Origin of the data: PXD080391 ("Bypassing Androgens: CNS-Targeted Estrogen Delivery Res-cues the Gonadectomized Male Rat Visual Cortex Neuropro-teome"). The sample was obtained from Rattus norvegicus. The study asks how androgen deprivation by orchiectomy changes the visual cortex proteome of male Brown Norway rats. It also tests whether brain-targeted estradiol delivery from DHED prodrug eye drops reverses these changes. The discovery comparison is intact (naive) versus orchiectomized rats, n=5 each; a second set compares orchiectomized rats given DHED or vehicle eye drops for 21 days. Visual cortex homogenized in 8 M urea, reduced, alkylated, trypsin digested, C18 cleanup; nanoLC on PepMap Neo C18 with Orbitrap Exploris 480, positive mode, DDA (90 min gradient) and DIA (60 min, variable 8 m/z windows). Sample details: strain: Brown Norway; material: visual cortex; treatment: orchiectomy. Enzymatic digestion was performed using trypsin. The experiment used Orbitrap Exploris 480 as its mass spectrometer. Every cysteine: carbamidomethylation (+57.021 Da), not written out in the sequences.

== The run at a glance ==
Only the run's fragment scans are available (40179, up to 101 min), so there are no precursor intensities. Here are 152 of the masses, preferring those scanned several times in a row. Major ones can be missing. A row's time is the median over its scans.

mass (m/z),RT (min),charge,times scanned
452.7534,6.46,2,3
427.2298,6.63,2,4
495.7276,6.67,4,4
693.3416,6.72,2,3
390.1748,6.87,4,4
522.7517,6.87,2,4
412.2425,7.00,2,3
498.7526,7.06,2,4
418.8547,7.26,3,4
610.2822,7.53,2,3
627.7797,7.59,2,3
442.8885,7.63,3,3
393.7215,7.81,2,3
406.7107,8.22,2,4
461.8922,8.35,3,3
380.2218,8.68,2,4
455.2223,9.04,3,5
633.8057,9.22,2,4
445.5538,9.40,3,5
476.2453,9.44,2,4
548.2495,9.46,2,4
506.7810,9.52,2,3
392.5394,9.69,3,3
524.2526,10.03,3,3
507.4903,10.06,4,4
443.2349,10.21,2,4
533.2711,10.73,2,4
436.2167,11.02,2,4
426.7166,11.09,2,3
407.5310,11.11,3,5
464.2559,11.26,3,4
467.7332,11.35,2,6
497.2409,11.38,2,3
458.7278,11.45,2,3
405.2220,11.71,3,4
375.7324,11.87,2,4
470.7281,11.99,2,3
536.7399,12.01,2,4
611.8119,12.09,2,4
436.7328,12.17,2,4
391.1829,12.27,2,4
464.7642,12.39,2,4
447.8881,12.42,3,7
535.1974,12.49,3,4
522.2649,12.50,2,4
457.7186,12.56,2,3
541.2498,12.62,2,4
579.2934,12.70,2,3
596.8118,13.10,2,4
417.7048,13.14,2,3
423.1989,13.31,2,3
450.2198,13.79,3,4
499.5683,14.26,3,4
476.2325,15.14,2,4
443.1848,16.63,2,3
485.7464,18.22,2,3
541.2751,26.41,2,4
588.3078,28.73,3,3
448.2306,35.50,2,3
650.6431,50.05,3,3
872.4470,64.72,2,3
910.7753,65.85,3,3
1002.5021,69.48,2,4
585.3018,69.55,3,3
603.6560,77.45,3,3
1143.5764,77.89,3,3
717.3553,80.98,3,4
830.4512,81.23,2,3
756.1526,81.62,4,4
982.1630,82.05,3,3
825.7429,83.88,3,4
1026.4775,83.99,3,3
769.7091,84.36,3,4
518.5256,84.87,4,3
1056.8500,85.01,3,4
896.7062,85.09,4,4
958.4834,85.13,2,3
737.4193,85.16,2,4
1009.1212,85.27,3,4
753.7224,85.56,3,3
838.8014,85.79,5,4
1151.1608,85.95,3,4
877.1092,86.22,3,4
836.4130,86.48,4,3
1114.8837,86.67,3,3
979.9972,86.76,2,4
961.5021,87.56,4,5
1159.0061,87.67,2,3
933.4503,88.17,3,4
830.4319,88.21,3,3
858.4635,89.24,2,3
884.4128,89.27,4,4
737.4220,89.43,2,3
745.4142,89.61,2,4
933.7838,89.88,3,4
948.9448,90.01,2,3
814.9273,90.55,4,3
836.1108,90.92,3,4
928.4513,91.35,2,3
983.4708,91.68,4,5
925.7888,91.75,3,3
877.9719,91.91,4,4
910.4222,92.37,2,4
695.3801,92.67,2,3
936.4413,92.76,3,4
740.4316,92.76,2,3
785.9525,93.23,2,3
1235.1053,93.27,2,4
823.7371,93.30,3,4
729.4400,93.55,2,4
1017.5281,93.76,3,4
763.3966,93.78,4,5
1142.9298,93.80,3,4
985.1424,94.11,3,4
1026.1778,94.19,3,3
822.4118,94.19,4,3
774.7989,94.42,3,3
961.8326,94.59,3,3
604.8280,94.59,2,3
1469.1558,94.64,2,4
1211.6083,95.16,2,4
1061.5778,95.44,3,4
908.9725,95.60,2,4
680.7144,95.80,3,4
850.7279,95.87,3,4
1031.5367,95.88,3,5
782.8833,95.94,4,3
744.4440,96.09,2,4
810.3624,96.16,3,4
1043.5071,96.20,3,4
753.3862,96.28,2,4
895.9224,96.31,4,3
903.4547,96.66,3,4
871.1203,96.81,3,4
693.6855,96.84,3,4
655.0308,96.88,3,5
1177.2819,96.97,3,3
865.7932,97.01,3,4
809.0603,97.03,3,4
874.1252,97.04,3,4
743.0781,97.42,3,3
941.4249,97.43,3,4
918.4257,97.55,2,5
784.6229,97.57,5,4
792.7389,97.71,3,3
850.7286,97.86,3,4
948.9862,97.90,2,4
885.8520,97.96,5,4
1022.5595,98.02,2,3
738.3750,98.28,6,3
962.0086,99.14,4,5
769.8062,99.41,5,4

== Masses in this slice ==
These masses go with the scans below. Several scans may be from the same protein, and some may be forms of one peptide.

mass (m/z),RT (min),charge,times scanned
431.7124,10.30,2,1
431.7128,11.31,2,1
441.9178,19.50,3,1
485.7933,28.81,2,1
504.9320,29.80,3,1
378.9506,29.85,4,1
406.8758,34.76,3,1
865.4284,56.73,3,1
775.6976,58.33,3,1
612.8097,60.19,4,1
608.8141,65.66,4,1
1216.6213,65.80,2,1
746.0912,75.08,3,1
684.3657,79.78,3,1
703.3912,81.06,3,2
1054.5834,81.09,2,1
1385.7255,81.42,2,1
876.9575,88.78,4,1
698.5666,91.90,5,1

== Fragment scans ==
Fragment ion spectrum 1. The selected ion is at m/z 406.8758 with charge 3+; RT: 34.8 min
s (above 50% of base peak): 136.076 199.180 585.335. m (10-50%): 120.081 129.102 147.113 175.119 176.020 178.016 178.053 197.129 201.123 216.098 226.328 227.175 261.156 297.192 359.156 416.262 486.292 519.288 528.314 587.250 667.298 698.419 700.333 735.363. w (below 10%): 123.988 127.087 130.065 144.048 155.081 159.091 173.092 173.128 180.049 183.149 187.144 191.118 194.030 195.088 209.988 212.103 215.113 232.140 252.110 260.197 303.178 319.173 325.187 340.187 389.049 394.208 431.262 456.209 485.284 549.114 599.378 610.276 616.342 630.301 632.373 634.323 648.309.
Assignment: KDDPMLLSSGR - probable
Peak identities:
175.119	y(1)
232.140	y(2)
319.173	y(3)
519.288	y(5)
632.373	y(6)
359.156	b(3)
456.209	b(4)
587.250	b(5)
700.333	b(6)
215.113	y(2)-NH3
Probable second peptide in the scan: ILGPGLNK, charge 2, m/z 406.26; its peaks: y(1) 147.113, b(2) 227.175, y(2) 261.156, y(4) 431.262, y(5) 528.314, y(6) 585.335, y(7) 698.419

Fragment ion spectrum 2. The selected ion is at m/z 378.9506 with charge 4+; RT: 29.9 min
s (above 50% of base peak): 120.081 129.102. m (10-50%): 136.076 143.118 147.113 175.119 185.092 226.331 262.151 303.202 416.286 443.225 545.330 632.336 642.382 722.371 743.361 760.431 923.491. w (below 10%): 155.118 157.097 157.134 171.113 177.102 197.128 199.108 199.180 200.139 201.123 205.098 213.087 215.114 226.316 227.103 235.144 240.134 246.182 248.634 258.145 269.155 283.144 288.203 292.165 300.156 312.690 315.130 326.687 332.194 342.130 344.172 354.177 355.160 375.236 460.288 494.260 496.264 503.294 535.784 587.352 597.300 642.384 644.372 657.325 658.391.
Assignment: KQDAFYKEQLSR - confident
Peak identities:
175.119	y(1)
262.151	y(2)
375.236	y(3)
503.294	y(4)
632.336	y(5)
760.431	y(6)
923.491	y(7)
535.784	y(8)^2
443.225	b(4)
240.134	b(2)-NH3
120.081	b(2)-H2O^2
354.177	b(3)-H2O
355.160	b(3)-NH3
315.130	int QDA
136.076	Imm-Y

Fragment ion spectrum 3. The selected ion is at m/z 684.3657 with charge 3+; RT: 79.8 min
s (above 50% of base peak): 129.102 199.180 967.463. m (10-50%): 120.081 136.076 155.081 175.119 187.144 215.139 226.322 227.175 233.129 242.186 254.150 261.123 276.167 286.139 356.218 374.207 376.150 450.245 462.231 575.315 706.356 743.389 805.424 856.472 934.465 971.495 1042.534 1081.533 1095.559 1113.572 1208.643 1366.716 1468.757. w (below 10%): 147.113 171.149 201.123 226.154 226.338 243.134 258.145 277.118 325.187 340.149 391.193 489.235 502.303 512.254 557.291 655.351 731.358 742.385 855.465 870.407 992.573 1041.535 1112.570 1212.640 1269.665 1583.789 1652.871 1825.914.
Assignment: N[+0.9840]GIIKTDKVFEVMLATDR - probable
Peak identities:
175.119	y(1)
391.193	y(3)
462.231	y(4)
575.315	y(5)
706.356	y(6)
805.424	y(7)
934.465	y(8)
1081.533	y(9)
1652.871	y(14)
286.139	b(3)
743.389	b(7)
258.145	a(3)
120.081	Imm-F

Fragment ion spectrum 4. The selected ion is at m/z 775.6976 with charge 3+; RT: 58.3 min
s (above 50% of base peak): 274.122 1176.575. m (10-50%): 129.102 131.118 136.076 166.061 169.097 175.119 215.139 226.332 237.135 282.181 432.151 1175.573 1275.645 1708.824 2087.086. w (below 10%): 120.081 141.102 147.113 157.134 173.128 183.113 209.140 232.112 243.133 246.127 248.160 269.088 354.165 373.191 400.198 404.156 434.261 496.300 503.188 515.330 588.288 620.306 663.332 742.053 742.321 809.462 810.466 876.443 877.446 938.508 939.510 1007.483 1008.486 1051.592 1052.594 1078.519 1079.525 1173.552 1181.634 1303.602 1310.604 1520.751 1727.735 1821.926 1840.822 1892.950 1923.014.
Assignment: EIELLCQEHGQENDDLVQR - probable
Peak identities:
175.119	y(1)
515.330	y(4)
373.191	y(6)^2
1173.552	y(10)
1310.604	y(11)
1727.735	y(14)
1840.822	y(15)
243.133	b(2)
354.165	b(3)-H2O
215.139	a(2)
Probable second peptide in the scan: LCVPAMNVNDSVTK, charge 2, m/z 774.38; its peaks: y(1) 147.113, y(2) 248.160, b(2) 274.122, y(4) 434.261, y(6) 663.332, y(8) 876.443, y(9) 1007.483, y(10) 1078.519, y(11) 1175.573

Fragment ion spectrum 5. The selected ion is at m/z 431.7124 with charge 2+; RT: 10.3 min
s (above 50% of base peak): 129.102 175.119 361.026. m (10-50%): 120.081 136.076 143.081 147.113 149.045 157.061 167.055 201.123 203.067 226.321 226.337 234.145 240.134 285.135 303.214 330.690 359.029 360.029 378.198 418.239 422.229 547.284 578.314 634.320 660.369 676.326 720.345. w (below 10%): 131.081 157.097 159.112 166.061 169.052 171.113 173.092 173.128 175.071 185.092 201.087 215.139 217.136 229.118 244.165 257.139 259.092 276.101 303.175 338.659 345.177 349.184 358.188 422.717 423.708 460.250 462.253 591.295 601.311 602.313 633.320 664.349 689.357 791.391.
Assignment: AAEEVESK - probable
Peak identities:
147.113	y(1)
234.145	y(2)
462.253	y(4)
591.295	y(5)
720.345	y(6)
791.391	y(7)
143.081	b(2)
129.102	y(1)-H2O
345.177	y(3)-H2O

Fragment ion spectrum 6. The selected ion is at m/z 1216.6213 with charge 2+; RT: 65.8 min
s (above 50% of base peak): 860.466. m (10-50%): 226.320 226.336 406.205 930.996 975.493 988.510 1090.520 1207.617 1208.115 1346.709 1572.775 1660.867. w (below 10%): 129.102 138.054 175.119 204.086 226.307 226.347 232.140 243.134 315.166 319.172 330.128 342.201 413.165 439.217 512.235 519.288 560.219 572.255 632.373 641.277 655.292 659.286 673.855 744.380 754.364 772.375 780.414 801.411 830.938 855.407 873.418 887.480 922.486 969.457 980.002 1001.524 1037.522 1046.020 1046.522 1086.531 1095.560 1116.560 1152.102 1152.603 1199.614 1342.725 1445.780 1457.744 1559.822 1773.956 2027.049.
Relative to scan 1, this peptide measures about 1213.62 Da heavier. Recurring here: that scan's y(1), y(2), y(3), y(5) and y(6). Shifted by that mass: scan 1's b(3) to 1572.775 (b(14) here).
Assignment: ELVDDSITNVKKDDPMLLSSGR - confident
Peak identities:
175.119	y(1)
232.140	y(2)
319.172	y(3)
406.205	y(4)
519.288	y(5)
632.373	y(6)
860.466	y(8)
975.493	y(9)
1090.520	y(10)
1346.709	y(12)
673.855	y(12)^2
1445.780	y(13)
1559.822	y(14)
780.414	y(14)^2
1660.867	y(15)
830.938	y(15)^2
1773.956	y(16)
887.480	y(16)^2
930.996	y(17)^2
988.510	y(18)^2
1046.020	y(19)^2
1095.560	y(20)^2
1152.102	y(21)^2
243.134	b(2)
342.201	b(3)
572.255	b(5)
659.286	b(6)
772.375	b(7)
873.418	b(8)
1086.531	b(10)
1342.725	b(12)
1457.744	b(13)
1572.775	b(14)
2027.049	b(18)
922.486	y(17)-NH3^2
980.002	y(18)-NH3^2
439.217	b(4)-H2O
641.277	b(6)-H2O
754.364	b(7)-H2O
855.407	b(8)-H2O
969.457	b(9)-H2O
744.380	a(7)
1207.617	p-H2O^2
1208.115	p-NH3^2
315.166	int TNV
330.128	int VDD
1046.522	y(19)^2 13C
1152.603	y(21)^2 13C

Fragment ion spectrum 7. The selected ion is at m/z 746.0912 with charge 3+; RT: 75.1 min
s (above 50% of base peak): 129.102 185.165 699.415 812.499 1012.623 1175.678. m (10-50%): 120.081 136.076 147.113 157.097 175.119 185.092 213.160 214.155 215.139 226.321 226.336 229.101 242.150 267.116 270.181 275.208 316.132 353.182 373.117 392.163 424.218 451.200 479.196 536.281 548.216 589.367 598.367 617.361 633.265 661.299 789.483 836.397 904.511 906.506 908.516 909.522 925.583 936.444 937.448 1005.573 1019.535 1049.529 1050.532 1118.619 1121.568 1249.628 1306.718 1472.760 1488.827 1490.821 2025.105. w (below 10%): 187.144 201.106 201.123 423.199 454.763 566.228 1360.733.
Assignment: VIGIDHIKELVDDSITNVKK - confident
Peak identities:
147.113	y(1)
275.208	y(2)
589.367	y(5)
789.483	y(7)
904.511	y(8)
1019.535	y(9)
1360.733	y(12)
1488.827	y(13)
213.160	b(2)
270.181	b(3)
1005.573	b(9)
129.102	y(1)-H2O
185.165	a(2)

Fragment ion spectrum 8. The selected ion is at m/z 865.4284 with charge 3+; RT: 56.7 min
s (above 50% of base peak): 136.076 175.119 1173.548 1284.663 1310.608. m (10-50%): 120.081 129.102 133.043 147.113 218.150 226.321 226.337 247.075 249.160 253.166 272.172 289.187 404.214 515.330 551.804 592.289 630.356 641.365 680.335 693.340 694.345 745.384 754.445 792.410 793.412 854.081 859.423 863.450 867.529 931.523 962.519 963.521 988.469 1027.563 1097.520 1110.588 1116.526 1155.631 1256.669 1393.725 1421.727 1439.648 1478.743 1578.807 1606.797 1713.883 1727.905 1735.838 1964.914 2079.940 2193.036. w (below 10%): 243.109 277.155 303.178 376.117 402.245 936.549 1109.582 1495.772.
Compared with scan 4, the neutral mass is about 269.19 Da heavier. Recurring here: that scan's y(1), y(4), y(10) and y(11).
Assignment: LREIELLCQEHGQENDDLVQR - confident
Peak identities:
175.119	y(1)
303.178	y(2)
402.245	y(3)
515.330	y(4)
630.356	y(5)
745.384	y(6)
859.423	y(7)
988.469	y(8)
1116.526	y(9)
1173.548	y(10)
1310.608	y(11)
1439.648	y(12)
641.365	b(5)
754.445	b(6)
867.529	b(7)
1027.563	b(8)
1284.663	b(10)
1421.727	b(11)
1478.743	b(12)
1606.797	b(13)
1735.838	b(14)
1964.914	b(16)
2079.940	b(17)
2193.036	b(18)
253.166	b(2)-NH3
1256.669	a(10)
1393.725	a(11)
1578.807	a(13)
133.043	Imm-C(cam)

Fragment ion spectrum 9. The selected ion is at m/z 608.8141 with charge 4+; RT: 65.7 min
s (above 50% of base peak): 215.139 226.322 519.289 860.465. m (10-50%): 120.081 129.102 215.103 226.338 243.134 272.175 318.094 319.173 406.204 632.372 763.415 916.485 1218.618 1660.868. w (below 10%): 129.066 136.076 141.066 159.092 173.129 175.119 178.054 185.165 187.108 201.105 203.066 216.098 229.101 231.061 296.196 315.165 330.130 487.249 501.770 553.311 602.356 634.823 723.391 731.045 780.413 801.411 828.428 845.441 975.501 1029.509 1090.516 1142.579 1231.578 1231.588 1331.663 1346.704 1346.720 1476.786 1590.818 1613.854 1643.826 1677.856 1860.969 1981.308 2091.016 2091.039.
Same neutral mass as scan 6, in a different charge state and at about the same time. The peaks in common include scan 6's y(5), y(6), y(8), y(9), y(10), y(12), y(14)^2 and y(15).
Assignment: ELVDDSITNVKKDDPMLLSSGR - confident
Peak identities:
175.119	y(1)
319.173	y(3)
406.204	y(4)
519.289	y(5)
632.372	y(6)
763.415	y(7)
860.465	y(8)
975.501	y(9)
1090.516	y(10)
1218.618	y(11)
1346.704	y(12)
723.391	y(13)^2
780.413	y(14)^2
1660.868	y(15)
1860.969	y(17)
2091.039	y(19)
243.134	b(2)
215.139	a(2)
187.108	int VD-CO
201.105	int PM-CO
203.066	int DS
215.103	int VD
216.098	int TN
229.101	int PM
231.061	int DD
315.165	int TNV
318.094	int DDS
330.130	int VDD
487.249	int KKDD

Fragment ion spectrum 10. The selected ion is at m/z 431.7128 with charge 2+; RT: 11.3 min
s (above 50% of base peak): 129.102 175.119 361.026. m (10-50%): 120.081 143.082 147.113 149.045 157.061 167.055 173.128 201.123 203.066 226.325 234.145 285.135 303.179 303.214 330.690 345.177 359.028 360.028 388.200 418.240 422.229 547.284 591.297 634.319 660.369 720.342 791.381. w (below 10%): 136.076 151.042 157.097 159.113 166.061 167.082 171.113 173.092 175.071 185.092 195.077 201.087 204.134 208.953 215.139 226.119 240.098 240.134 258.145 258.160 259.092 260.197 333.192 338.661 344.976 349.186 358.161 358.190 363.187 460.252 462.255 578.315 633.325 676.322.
Same precursor as scan 5. The peaks in common include that scan's b(2), y(1), y(2), y(4), y(5), y(6) and y(7).
Assignment: AAEEVESK - confident
Peak identities:
147.113	y(1)
234.145	y(2)
363.187	y(3)
462.255	y(4)
591.297	y(5)
720.342	y(6)
791.381	y(7)
143.082	b(2)
129.102	y(1)-H2O
345.177	y(3)-H2O

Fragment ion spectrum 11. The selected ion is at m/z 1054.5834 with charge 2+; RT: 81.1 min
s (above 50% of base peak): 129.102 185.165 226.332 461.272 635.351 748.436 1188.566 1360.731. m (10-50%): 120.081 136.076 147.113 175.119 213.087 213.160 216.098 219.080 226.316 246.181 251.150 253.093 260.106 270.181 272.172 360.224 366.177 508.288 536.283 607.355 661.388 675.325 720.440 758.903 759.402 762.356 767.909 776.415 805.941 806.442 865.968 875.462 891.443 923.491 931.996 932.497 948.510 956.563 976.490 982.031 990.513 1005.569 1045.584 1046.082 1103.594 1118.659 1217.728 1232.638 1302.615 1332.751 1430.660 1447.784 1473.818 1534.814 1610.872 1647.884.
Against scan 7, this peptide measures about 128.10 Da lighter. Shared peaks include scan 7's b(2), b(3), b(9) and y(1). Shifted by that mass: scan 7's y(5) to 461.272 (y(4) here), y(7) to 661.388 (y(6) here), y(8) to 776.415 (y(7) here), y(9) to 891.443 (y(8) here), y(12) to 1232.638 (y(11) here).
Assignment: VIGIDHIKELVDDSITNVK - confident
Peak identities:
147.113	y(1)
246.181	y(2)
360.224	y(3)
461.272	y(4)
661.388	y(6)
776.415	y(7)
891.443	y(8)
990.513	y(9)
1103.594	y(10)
1232.638	y(11)
1360.731	y(12)
1473.818	y(13)
1610.872	y(14)
805.941	y(14)^2
948.510	y(17)^2
213.160	b(2)
270.181	b(3)
635.351	b(6)
748.436	b(7)
1005.569	b(9)
1118.659	b(10)
1217.728	b(11)
1332.751	b(12)
1447.784	b(13)
1534.814	b(14)
767.909	b(14)^2
1647.884	b(15)
931.996	b(17)^2
129.102	y(1)-H2O
758.903	b(14)-H2O^2
865.968	b(16)-H2O^2
923.491	b(17)-NH3^2
185.165	a(2)
607.355	a(6)
720.440	a(7)
1045.584	p-H2O^2
216.098	int TN
251.150	int HI
253.093	int DH
366.177	int IDH
508.288	int HIKE
759.402	b(14)-H2O^2 13C
806.442	y(14)^2 13C
932.497	b(17)^2 13C
1046.082	p-H2O^2 13C
Probable second peptide in the scan: SMMQSLSQNPDLAAQMQNPDTLSAMSNPR, charge 3, m/z 1055.15; its peaks: y(1) 175.119, b(2) 219.080, y(2) 272.172, y(6) 675.325, y(7) 762.356, y(9) 976.490, y(11) 1188.566, y(12) 1302.615, y(13) 1430.660

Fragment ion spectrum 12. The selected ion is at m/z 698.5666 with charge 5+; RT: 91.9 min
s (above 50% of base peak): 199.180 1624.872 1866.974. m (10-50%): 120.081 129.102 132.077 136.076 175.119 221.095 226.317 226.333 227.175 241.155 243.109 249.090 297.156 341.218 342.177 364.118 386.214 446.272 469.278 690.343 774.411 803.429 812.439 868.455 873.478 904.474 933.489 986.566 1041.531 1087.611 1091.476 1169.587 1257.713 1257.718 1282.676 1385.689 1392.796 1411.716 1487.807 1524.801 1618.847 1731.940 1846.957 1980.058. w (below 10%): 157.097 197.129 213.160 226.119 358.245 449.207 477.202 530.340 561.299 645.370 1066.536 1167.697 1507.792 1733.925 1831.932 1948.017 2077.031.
Assignment: MGFAEEAPYDAIHVGAAAPVVPQALIDQLKPGGR - possible
Peak identities:
175.119	y(1)
386.214	y(4)
1167.697	y(11)
1392.796	y(13)
120.081	Imm-F
136.076	Imm-Y
Probable second peptide in the scan: M[+15.9949]TDIMTEGITIVEDINKR, charge 3, m/z 699.02; its peaks: b(2) 249.090, b(3) 364.118, b(4) 477.202, y(4) 530.340, y(5) 645.370, y(6) 774.411, y(7) 873.478, y(8) 986.566, y(9) 1087.611, y(11) 1257.718, y(13) 1487.807, y(14) 1618.847, y(15) 1731.940, y(16) 1846.957, y(17) 1948.017

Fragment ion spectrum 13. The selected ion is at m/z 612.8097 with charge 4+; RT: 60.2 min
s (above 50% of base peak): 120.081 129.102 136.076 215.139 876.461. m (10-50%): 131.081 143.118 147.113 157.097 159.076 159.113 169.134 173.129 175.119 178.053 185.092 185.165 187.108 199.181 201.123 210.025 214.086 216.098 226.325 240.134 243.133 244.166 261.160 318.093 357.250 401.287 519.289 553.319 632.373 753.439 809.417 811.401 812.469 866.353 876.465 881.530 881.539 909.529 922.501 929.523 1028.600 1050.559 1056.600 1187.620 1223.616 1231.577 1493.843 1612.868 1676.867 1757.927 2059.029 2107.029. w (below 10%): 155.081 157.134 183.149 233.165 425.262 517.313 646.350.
Compared with scan 6, the neutral mass is about 15.98 Da heavier. Shared peaks include scan 6's b(2), y(1), y(5) and y(6). Moved by the same mass: scan 6's y(8) to 876.461, y(15) to 1676.867.
Assignment: ELVDDSITNVKKDDPM[+15.9949]LLSSGR - probable
Peak identities:
175.119	y(1)
519.289	y(5)
632.373	y(6)
876.461	y(8)
1676.867	y(15)
2107.029	y(19)
243.133	b(2)
1612.868	y(15)-CH4SO
215.139	a(2)

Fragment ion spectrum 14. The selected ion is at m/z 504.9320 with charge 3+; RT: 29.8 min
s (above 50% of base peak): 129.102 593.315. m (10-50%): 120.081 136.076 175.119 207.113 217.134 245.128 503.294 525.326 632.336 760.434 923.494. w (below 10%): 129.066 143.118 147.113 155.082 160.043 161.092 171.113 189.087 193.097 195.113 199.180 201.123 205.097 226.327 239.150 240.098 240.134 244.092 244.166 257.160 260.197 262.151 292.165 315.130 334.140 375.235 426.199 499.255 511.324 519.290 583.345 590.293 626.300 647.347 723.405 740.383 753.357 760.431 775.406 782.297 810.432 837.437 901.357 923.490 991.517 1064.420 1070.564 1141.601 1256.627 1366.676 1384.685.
Same neutral mass as scan 2, in a different charge state and at about the same time. The peaks in common include scan 2's y(1), y(2), y(3), y(4), y(5), y(6) and y(7).
Assignment: KQDAFYKEQLSR - confident
Peak identities:
175.119	y(1)
262.151	y(2)
375.235	y(3)
503.294	y(4)
632.336	y(5)
760.431	y(6)
923.494	y(7)
1070.564	y(8)
1141.601	y(9)
1256.627	y(10)
1384.685	y(11)
257.160	b(2)
590.293	b(5)
753.357	b(6)
245.128	y(2)-NH3
1366.676	y(11)-H2O
239.150	b(2)-H2O
240.134	b(2)-NH3
120.081	b(2)-H2O^2
426.199	b(4)-NH3
499.255	p-NH3^3
315.130	int QDA
334.140	int DAF
136.076	Imm-Y

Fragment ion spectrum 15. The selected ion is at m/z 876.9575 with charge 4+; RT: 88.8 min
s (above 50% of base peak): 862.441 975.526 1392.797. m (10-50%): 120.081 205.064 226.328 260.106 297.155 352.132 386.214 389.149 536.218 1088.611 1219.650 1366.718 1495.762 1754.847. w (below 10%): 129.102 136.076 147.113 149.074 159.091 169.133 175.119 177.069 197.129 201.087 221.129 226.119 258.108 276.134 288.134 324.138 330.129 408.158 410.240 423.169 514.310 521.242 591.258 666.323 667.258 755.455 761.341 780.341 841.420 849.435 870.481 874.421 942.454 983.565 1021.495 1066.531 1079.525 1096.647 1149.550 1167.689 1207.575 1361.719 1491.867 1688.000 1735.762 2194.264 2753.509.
Assignment: M[+15.9949]GFAEEAPYDAIHVGAAAPVVPQALIDQLKPGGR - probable
Peak identities:
175.119	y(1)
386.214	y(4)
514.310	y(5)
755.455	y(7)
870.481	y(8)
983.565	y(9)
1096.647	y(10)
1167.689	y(11)
1392.797	y(13)
1491.867	y(14)
1688.000	y(16)
2194.264	y(22)
2753.509	y(27)
205.064	b(2)
352.132	b(3)
423.169	b(4)
1088.611	y(22)-H2O^2
288.134	b(3)-CH4SO
177.069	a(2)
324.138	a(3)
276.134	int GFA
297.155	int PQA
330.129	int AEE
410.240	int PQAL
120.081	Imm-F
136.076	Imm-Y

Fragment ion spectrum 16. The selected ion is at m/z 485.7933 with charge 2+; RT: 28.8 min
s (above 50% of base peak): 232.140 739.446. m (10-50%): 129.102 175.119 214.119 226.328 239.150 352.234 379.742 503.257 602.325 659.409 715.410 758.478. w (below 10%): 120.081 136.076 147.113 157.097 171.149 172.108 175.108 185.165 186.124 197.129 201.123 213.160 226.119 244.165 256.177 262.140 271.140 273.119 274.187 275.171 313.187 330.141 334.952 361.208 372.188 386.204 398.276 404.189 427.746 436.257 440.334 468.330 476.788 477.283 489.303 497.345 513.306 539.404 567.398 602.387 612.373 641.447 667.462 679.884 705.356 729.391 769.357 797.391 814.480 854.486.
Assignment: VRLVVGDGR - confident
Peak identities:
175.119	y(1)
232.140	y(2)
404.189	y(4)
503.257	y(5)
602.325	y(6)
715.410	y(7)
436.257	y(8)^2
256.177	b(2)
468.330	b(4)
567.398	b(5)
739.446	b(7)
330.141	y(3)-NH3
854.486	y(8)-NH3
427.746	y(8)-NH3^2
239.150	b(2)-NH3
352.234	b(3)-NH3
440.334	a(4)
539.404	a(5)
476.788	p-H2O^2
477.283	p-NH3^2
129.102	int VG-CO
157.097	int VG
185.165	int LV-CO
213.160	int LV
Probable second peptide in the scan: GGVVGIKVDK, charge 2, m/z 486.30; its peaks: y(1) 147.113, b(3) 214.119, y(2) 262.140, b(4) 313.187, y(3) 361.208, y(4) 489.303, y(5) 602.387, y(6) 659.409, y(7) 758.478

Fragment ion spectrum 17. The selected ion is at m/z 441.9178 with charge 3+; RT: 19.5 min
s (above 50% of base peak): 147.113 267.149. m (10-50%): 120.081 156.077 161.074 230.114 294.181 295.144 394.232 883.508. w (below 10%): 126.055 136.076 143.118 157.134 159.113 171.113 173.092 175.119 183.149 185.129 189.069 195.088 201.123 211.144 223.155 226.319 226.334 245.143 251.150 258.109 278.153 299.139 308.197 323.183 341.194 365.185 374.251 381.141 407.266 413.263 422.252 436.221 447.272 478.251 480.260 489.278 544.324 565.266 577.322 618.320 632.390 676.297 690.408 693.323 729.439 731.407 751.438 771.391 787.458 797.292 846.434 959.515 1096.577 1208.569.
Assignment: VKHLDIEDKAR - probable
Peak identities:
175.119	y(1)
374.251	y(3)
489.278	y(4)
245.143	y(4)^2
618.320	y(5)
731.407	y(6)
846.434	y(7)
959.515	y(8)
480.260	y(8)^2
1096.577	y(9)
211.144	b(2)-NH3
Probable second peptide in the scan: GMQEASMK, charge 2, m/z 441.20; its peaks: y(1) 147.113, b(2) 189.069, y(2) 278.153, y(3) 365.185, y(4) 436.221, y(5) 565.266, y(6) 693.323

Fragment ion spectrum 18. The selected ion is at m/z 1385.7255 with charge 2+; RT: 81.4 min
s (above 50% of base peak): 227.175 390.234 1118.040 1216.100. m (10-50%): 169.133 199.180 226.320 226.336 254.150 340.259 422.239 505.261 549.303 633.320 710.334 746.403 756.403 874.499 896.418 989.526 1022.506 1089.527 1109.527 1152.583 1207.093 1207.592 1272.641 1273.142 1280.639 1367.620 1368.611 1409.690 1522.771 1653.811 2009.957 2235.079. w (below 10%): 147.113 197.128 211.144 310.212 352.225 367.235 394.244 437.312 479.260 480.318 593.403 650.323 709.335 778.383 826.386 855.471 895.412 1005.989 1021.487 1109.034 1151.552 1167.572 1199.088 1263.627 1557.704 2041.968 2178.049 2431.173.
Assignment: LILPVGPAGGNQMLEQYDKLQDGSVK - confident
Peak identities:
147.113	y(1)
390.234	y(4)
505.261	y(5)
633.320	y(6)
746.403	y(7)
874.499	y(8)
989.526	y(9)
1152.583	y(10)
1280.639	y(11)
1409.690	y(12)
1522.771	y(13)
1653.811	y(14)
2009.957	y(18)
2178.049	y(20)
1089.527	y(20)^2
2235.079	y(21)
1118.040	y(21)^2
1167.572	y(22)^2
2431.173	y(23)
1216.100	y(23)^2
1272.641	y(24)^2
227.175	b(2)
340.259	b(3)
437.312	b(4)
593.403	b(6)
1263.627	y(11)-NH3
1109.034	y(21)-H2O^2
1109.527	y(21)-NH3^2
1207.093	y(23)-H2O^2
1207.592	y(23)-NH3^2
199.180	a(2)
169.133	int PV-CO
197.128	int PV
211.144	int LP
254.150	int PVG
310.212	int LPV
367.235	int LPVG
422.239	int PVGPA
479.260	int PVGPAG
1273.142	y(24)^2 13C

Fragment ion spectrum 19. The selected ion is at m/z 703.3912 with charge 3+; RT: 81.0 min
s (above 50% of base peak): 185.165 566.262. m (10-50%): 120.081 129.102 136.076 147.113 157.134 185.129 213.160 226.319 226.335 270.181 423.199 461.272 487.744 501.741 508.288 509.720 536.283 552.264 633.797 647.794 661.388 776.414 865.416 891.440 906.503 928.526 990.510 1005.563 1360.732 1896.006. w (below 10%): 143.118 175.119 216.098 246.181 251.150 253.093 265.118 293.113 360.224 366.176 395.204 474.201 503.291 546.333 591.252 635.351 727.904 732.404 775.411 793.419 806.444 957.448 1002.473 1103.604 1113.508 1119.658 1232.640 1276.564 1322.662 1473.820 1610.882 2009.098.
Same neutral mass as scan 11, in a different charge state and at about the same time. Recurring here: scan 11's y(7), y(8), y(9), y(10), y(11), y(12), y(13) and y(14).
Assignment: VIGIDHIKELVDDSITNVK - confident
Peak identities:
147.113	y(1)
246.181	y(2)
360.224	y(3)
461.272	y(4)
661.388	y(6)
776.414	y(7)
891.440	y(8)
990.510	y(9)
1103.604	y(10)
1232.640	y(11)
1360.732	y(12)
1473.820	y(13)
1610.882	y(14)
1896.006	y(17)
2009.098	y(18)
213.160	b(2)
270.181	b(3)
635.351	b(6)
503.291	b(9)^2
129.102	y(1)-H2O
185.165	a(2)
366.176	int IDH
423.199	int GIDH
508.288	int HIKE

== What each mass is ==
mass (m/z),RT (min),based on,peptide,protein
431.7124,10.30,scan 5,AAEEVESK,Chchd3
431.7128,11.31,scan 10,AAEEVESK,Chchd3
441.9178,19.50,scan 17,VKHLDIEDKAR,Chchd3
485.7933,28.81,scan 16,VRLVVGDGR,Pcmt1
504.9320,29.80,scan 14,KQDAFYKEQLSR,Chchd3
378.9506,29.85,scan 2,KQDAFYKEQLSR,Chchd3
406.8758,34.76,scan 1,KDDPMLLSSGR,Pcmt1
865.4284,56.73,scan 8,LREIELLCQEHGQENDDLVQR,Mapre2
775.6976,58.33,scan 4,EIELLCQEHGQENDDLVQR,Mapre2
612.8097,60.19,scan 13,ELVDDSITNVKKDDPM[+15.9949]LLSSGR,Pcmt1
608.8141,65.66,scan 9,ELVDDSITNVKKDDPMLLSSGR,Pcmt1
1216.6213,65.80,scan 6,ELVDDSITNVKKDDPMLLSSGR,Pcmt1
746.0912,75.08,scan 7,VIGIDHIKELVDDSITNVKK,Pcmt1
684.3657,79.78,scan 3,N[+0.9840]GIIKTDKVFEVMLATDR,Pcmt1
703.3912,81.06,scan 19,VIGIDHIKELVDDSITNVK,Pcmt1
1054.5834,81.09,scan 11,VIGIDHIKELVDDSITNVK,Pcmt1
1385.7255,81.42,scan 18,LILPVGPAGGNQMLEQYDKLQDGSVK,Pcmt1
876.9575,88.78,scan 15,M[+15.9949]GFAEEAPYDAIHVGAAAPVVPQALIDQLKPGGR,Pcmt1
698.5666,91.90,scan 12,MGFAEEAPYDAIHVGAAAPVVPQALIDQLKPGGR (uncertain),"Pcmt1, if the peptide is right"

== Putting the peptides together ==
- Scans 1, 3, 6, 7, 9, 11, 13, 15, 16, 18 and 19: 8 peptides of Protein-L-isoaspartate(D-aspartate) O-methyltransferase (Pcmt1, P22062). These scans cover residues 20-37 and 106-204 of its 227 residues. Scan 12 may belong here too.
- Scans 2, 5, 10, 14 and 17: 3 peptides of Coiled-coil-helix-coiled-coil-helix domain containing 3 (Chchd3, A0A8I6AD55). These scans cover residues 120-130, 141-152 and 171-178 of its 232 residues.
- Scans 4 and 8: 2 peptides of Microtubule-associated protein RP/EB family member 2 (Mapre2, Q3B8Q0). These scans cover residues 271-291 of its 326 residues.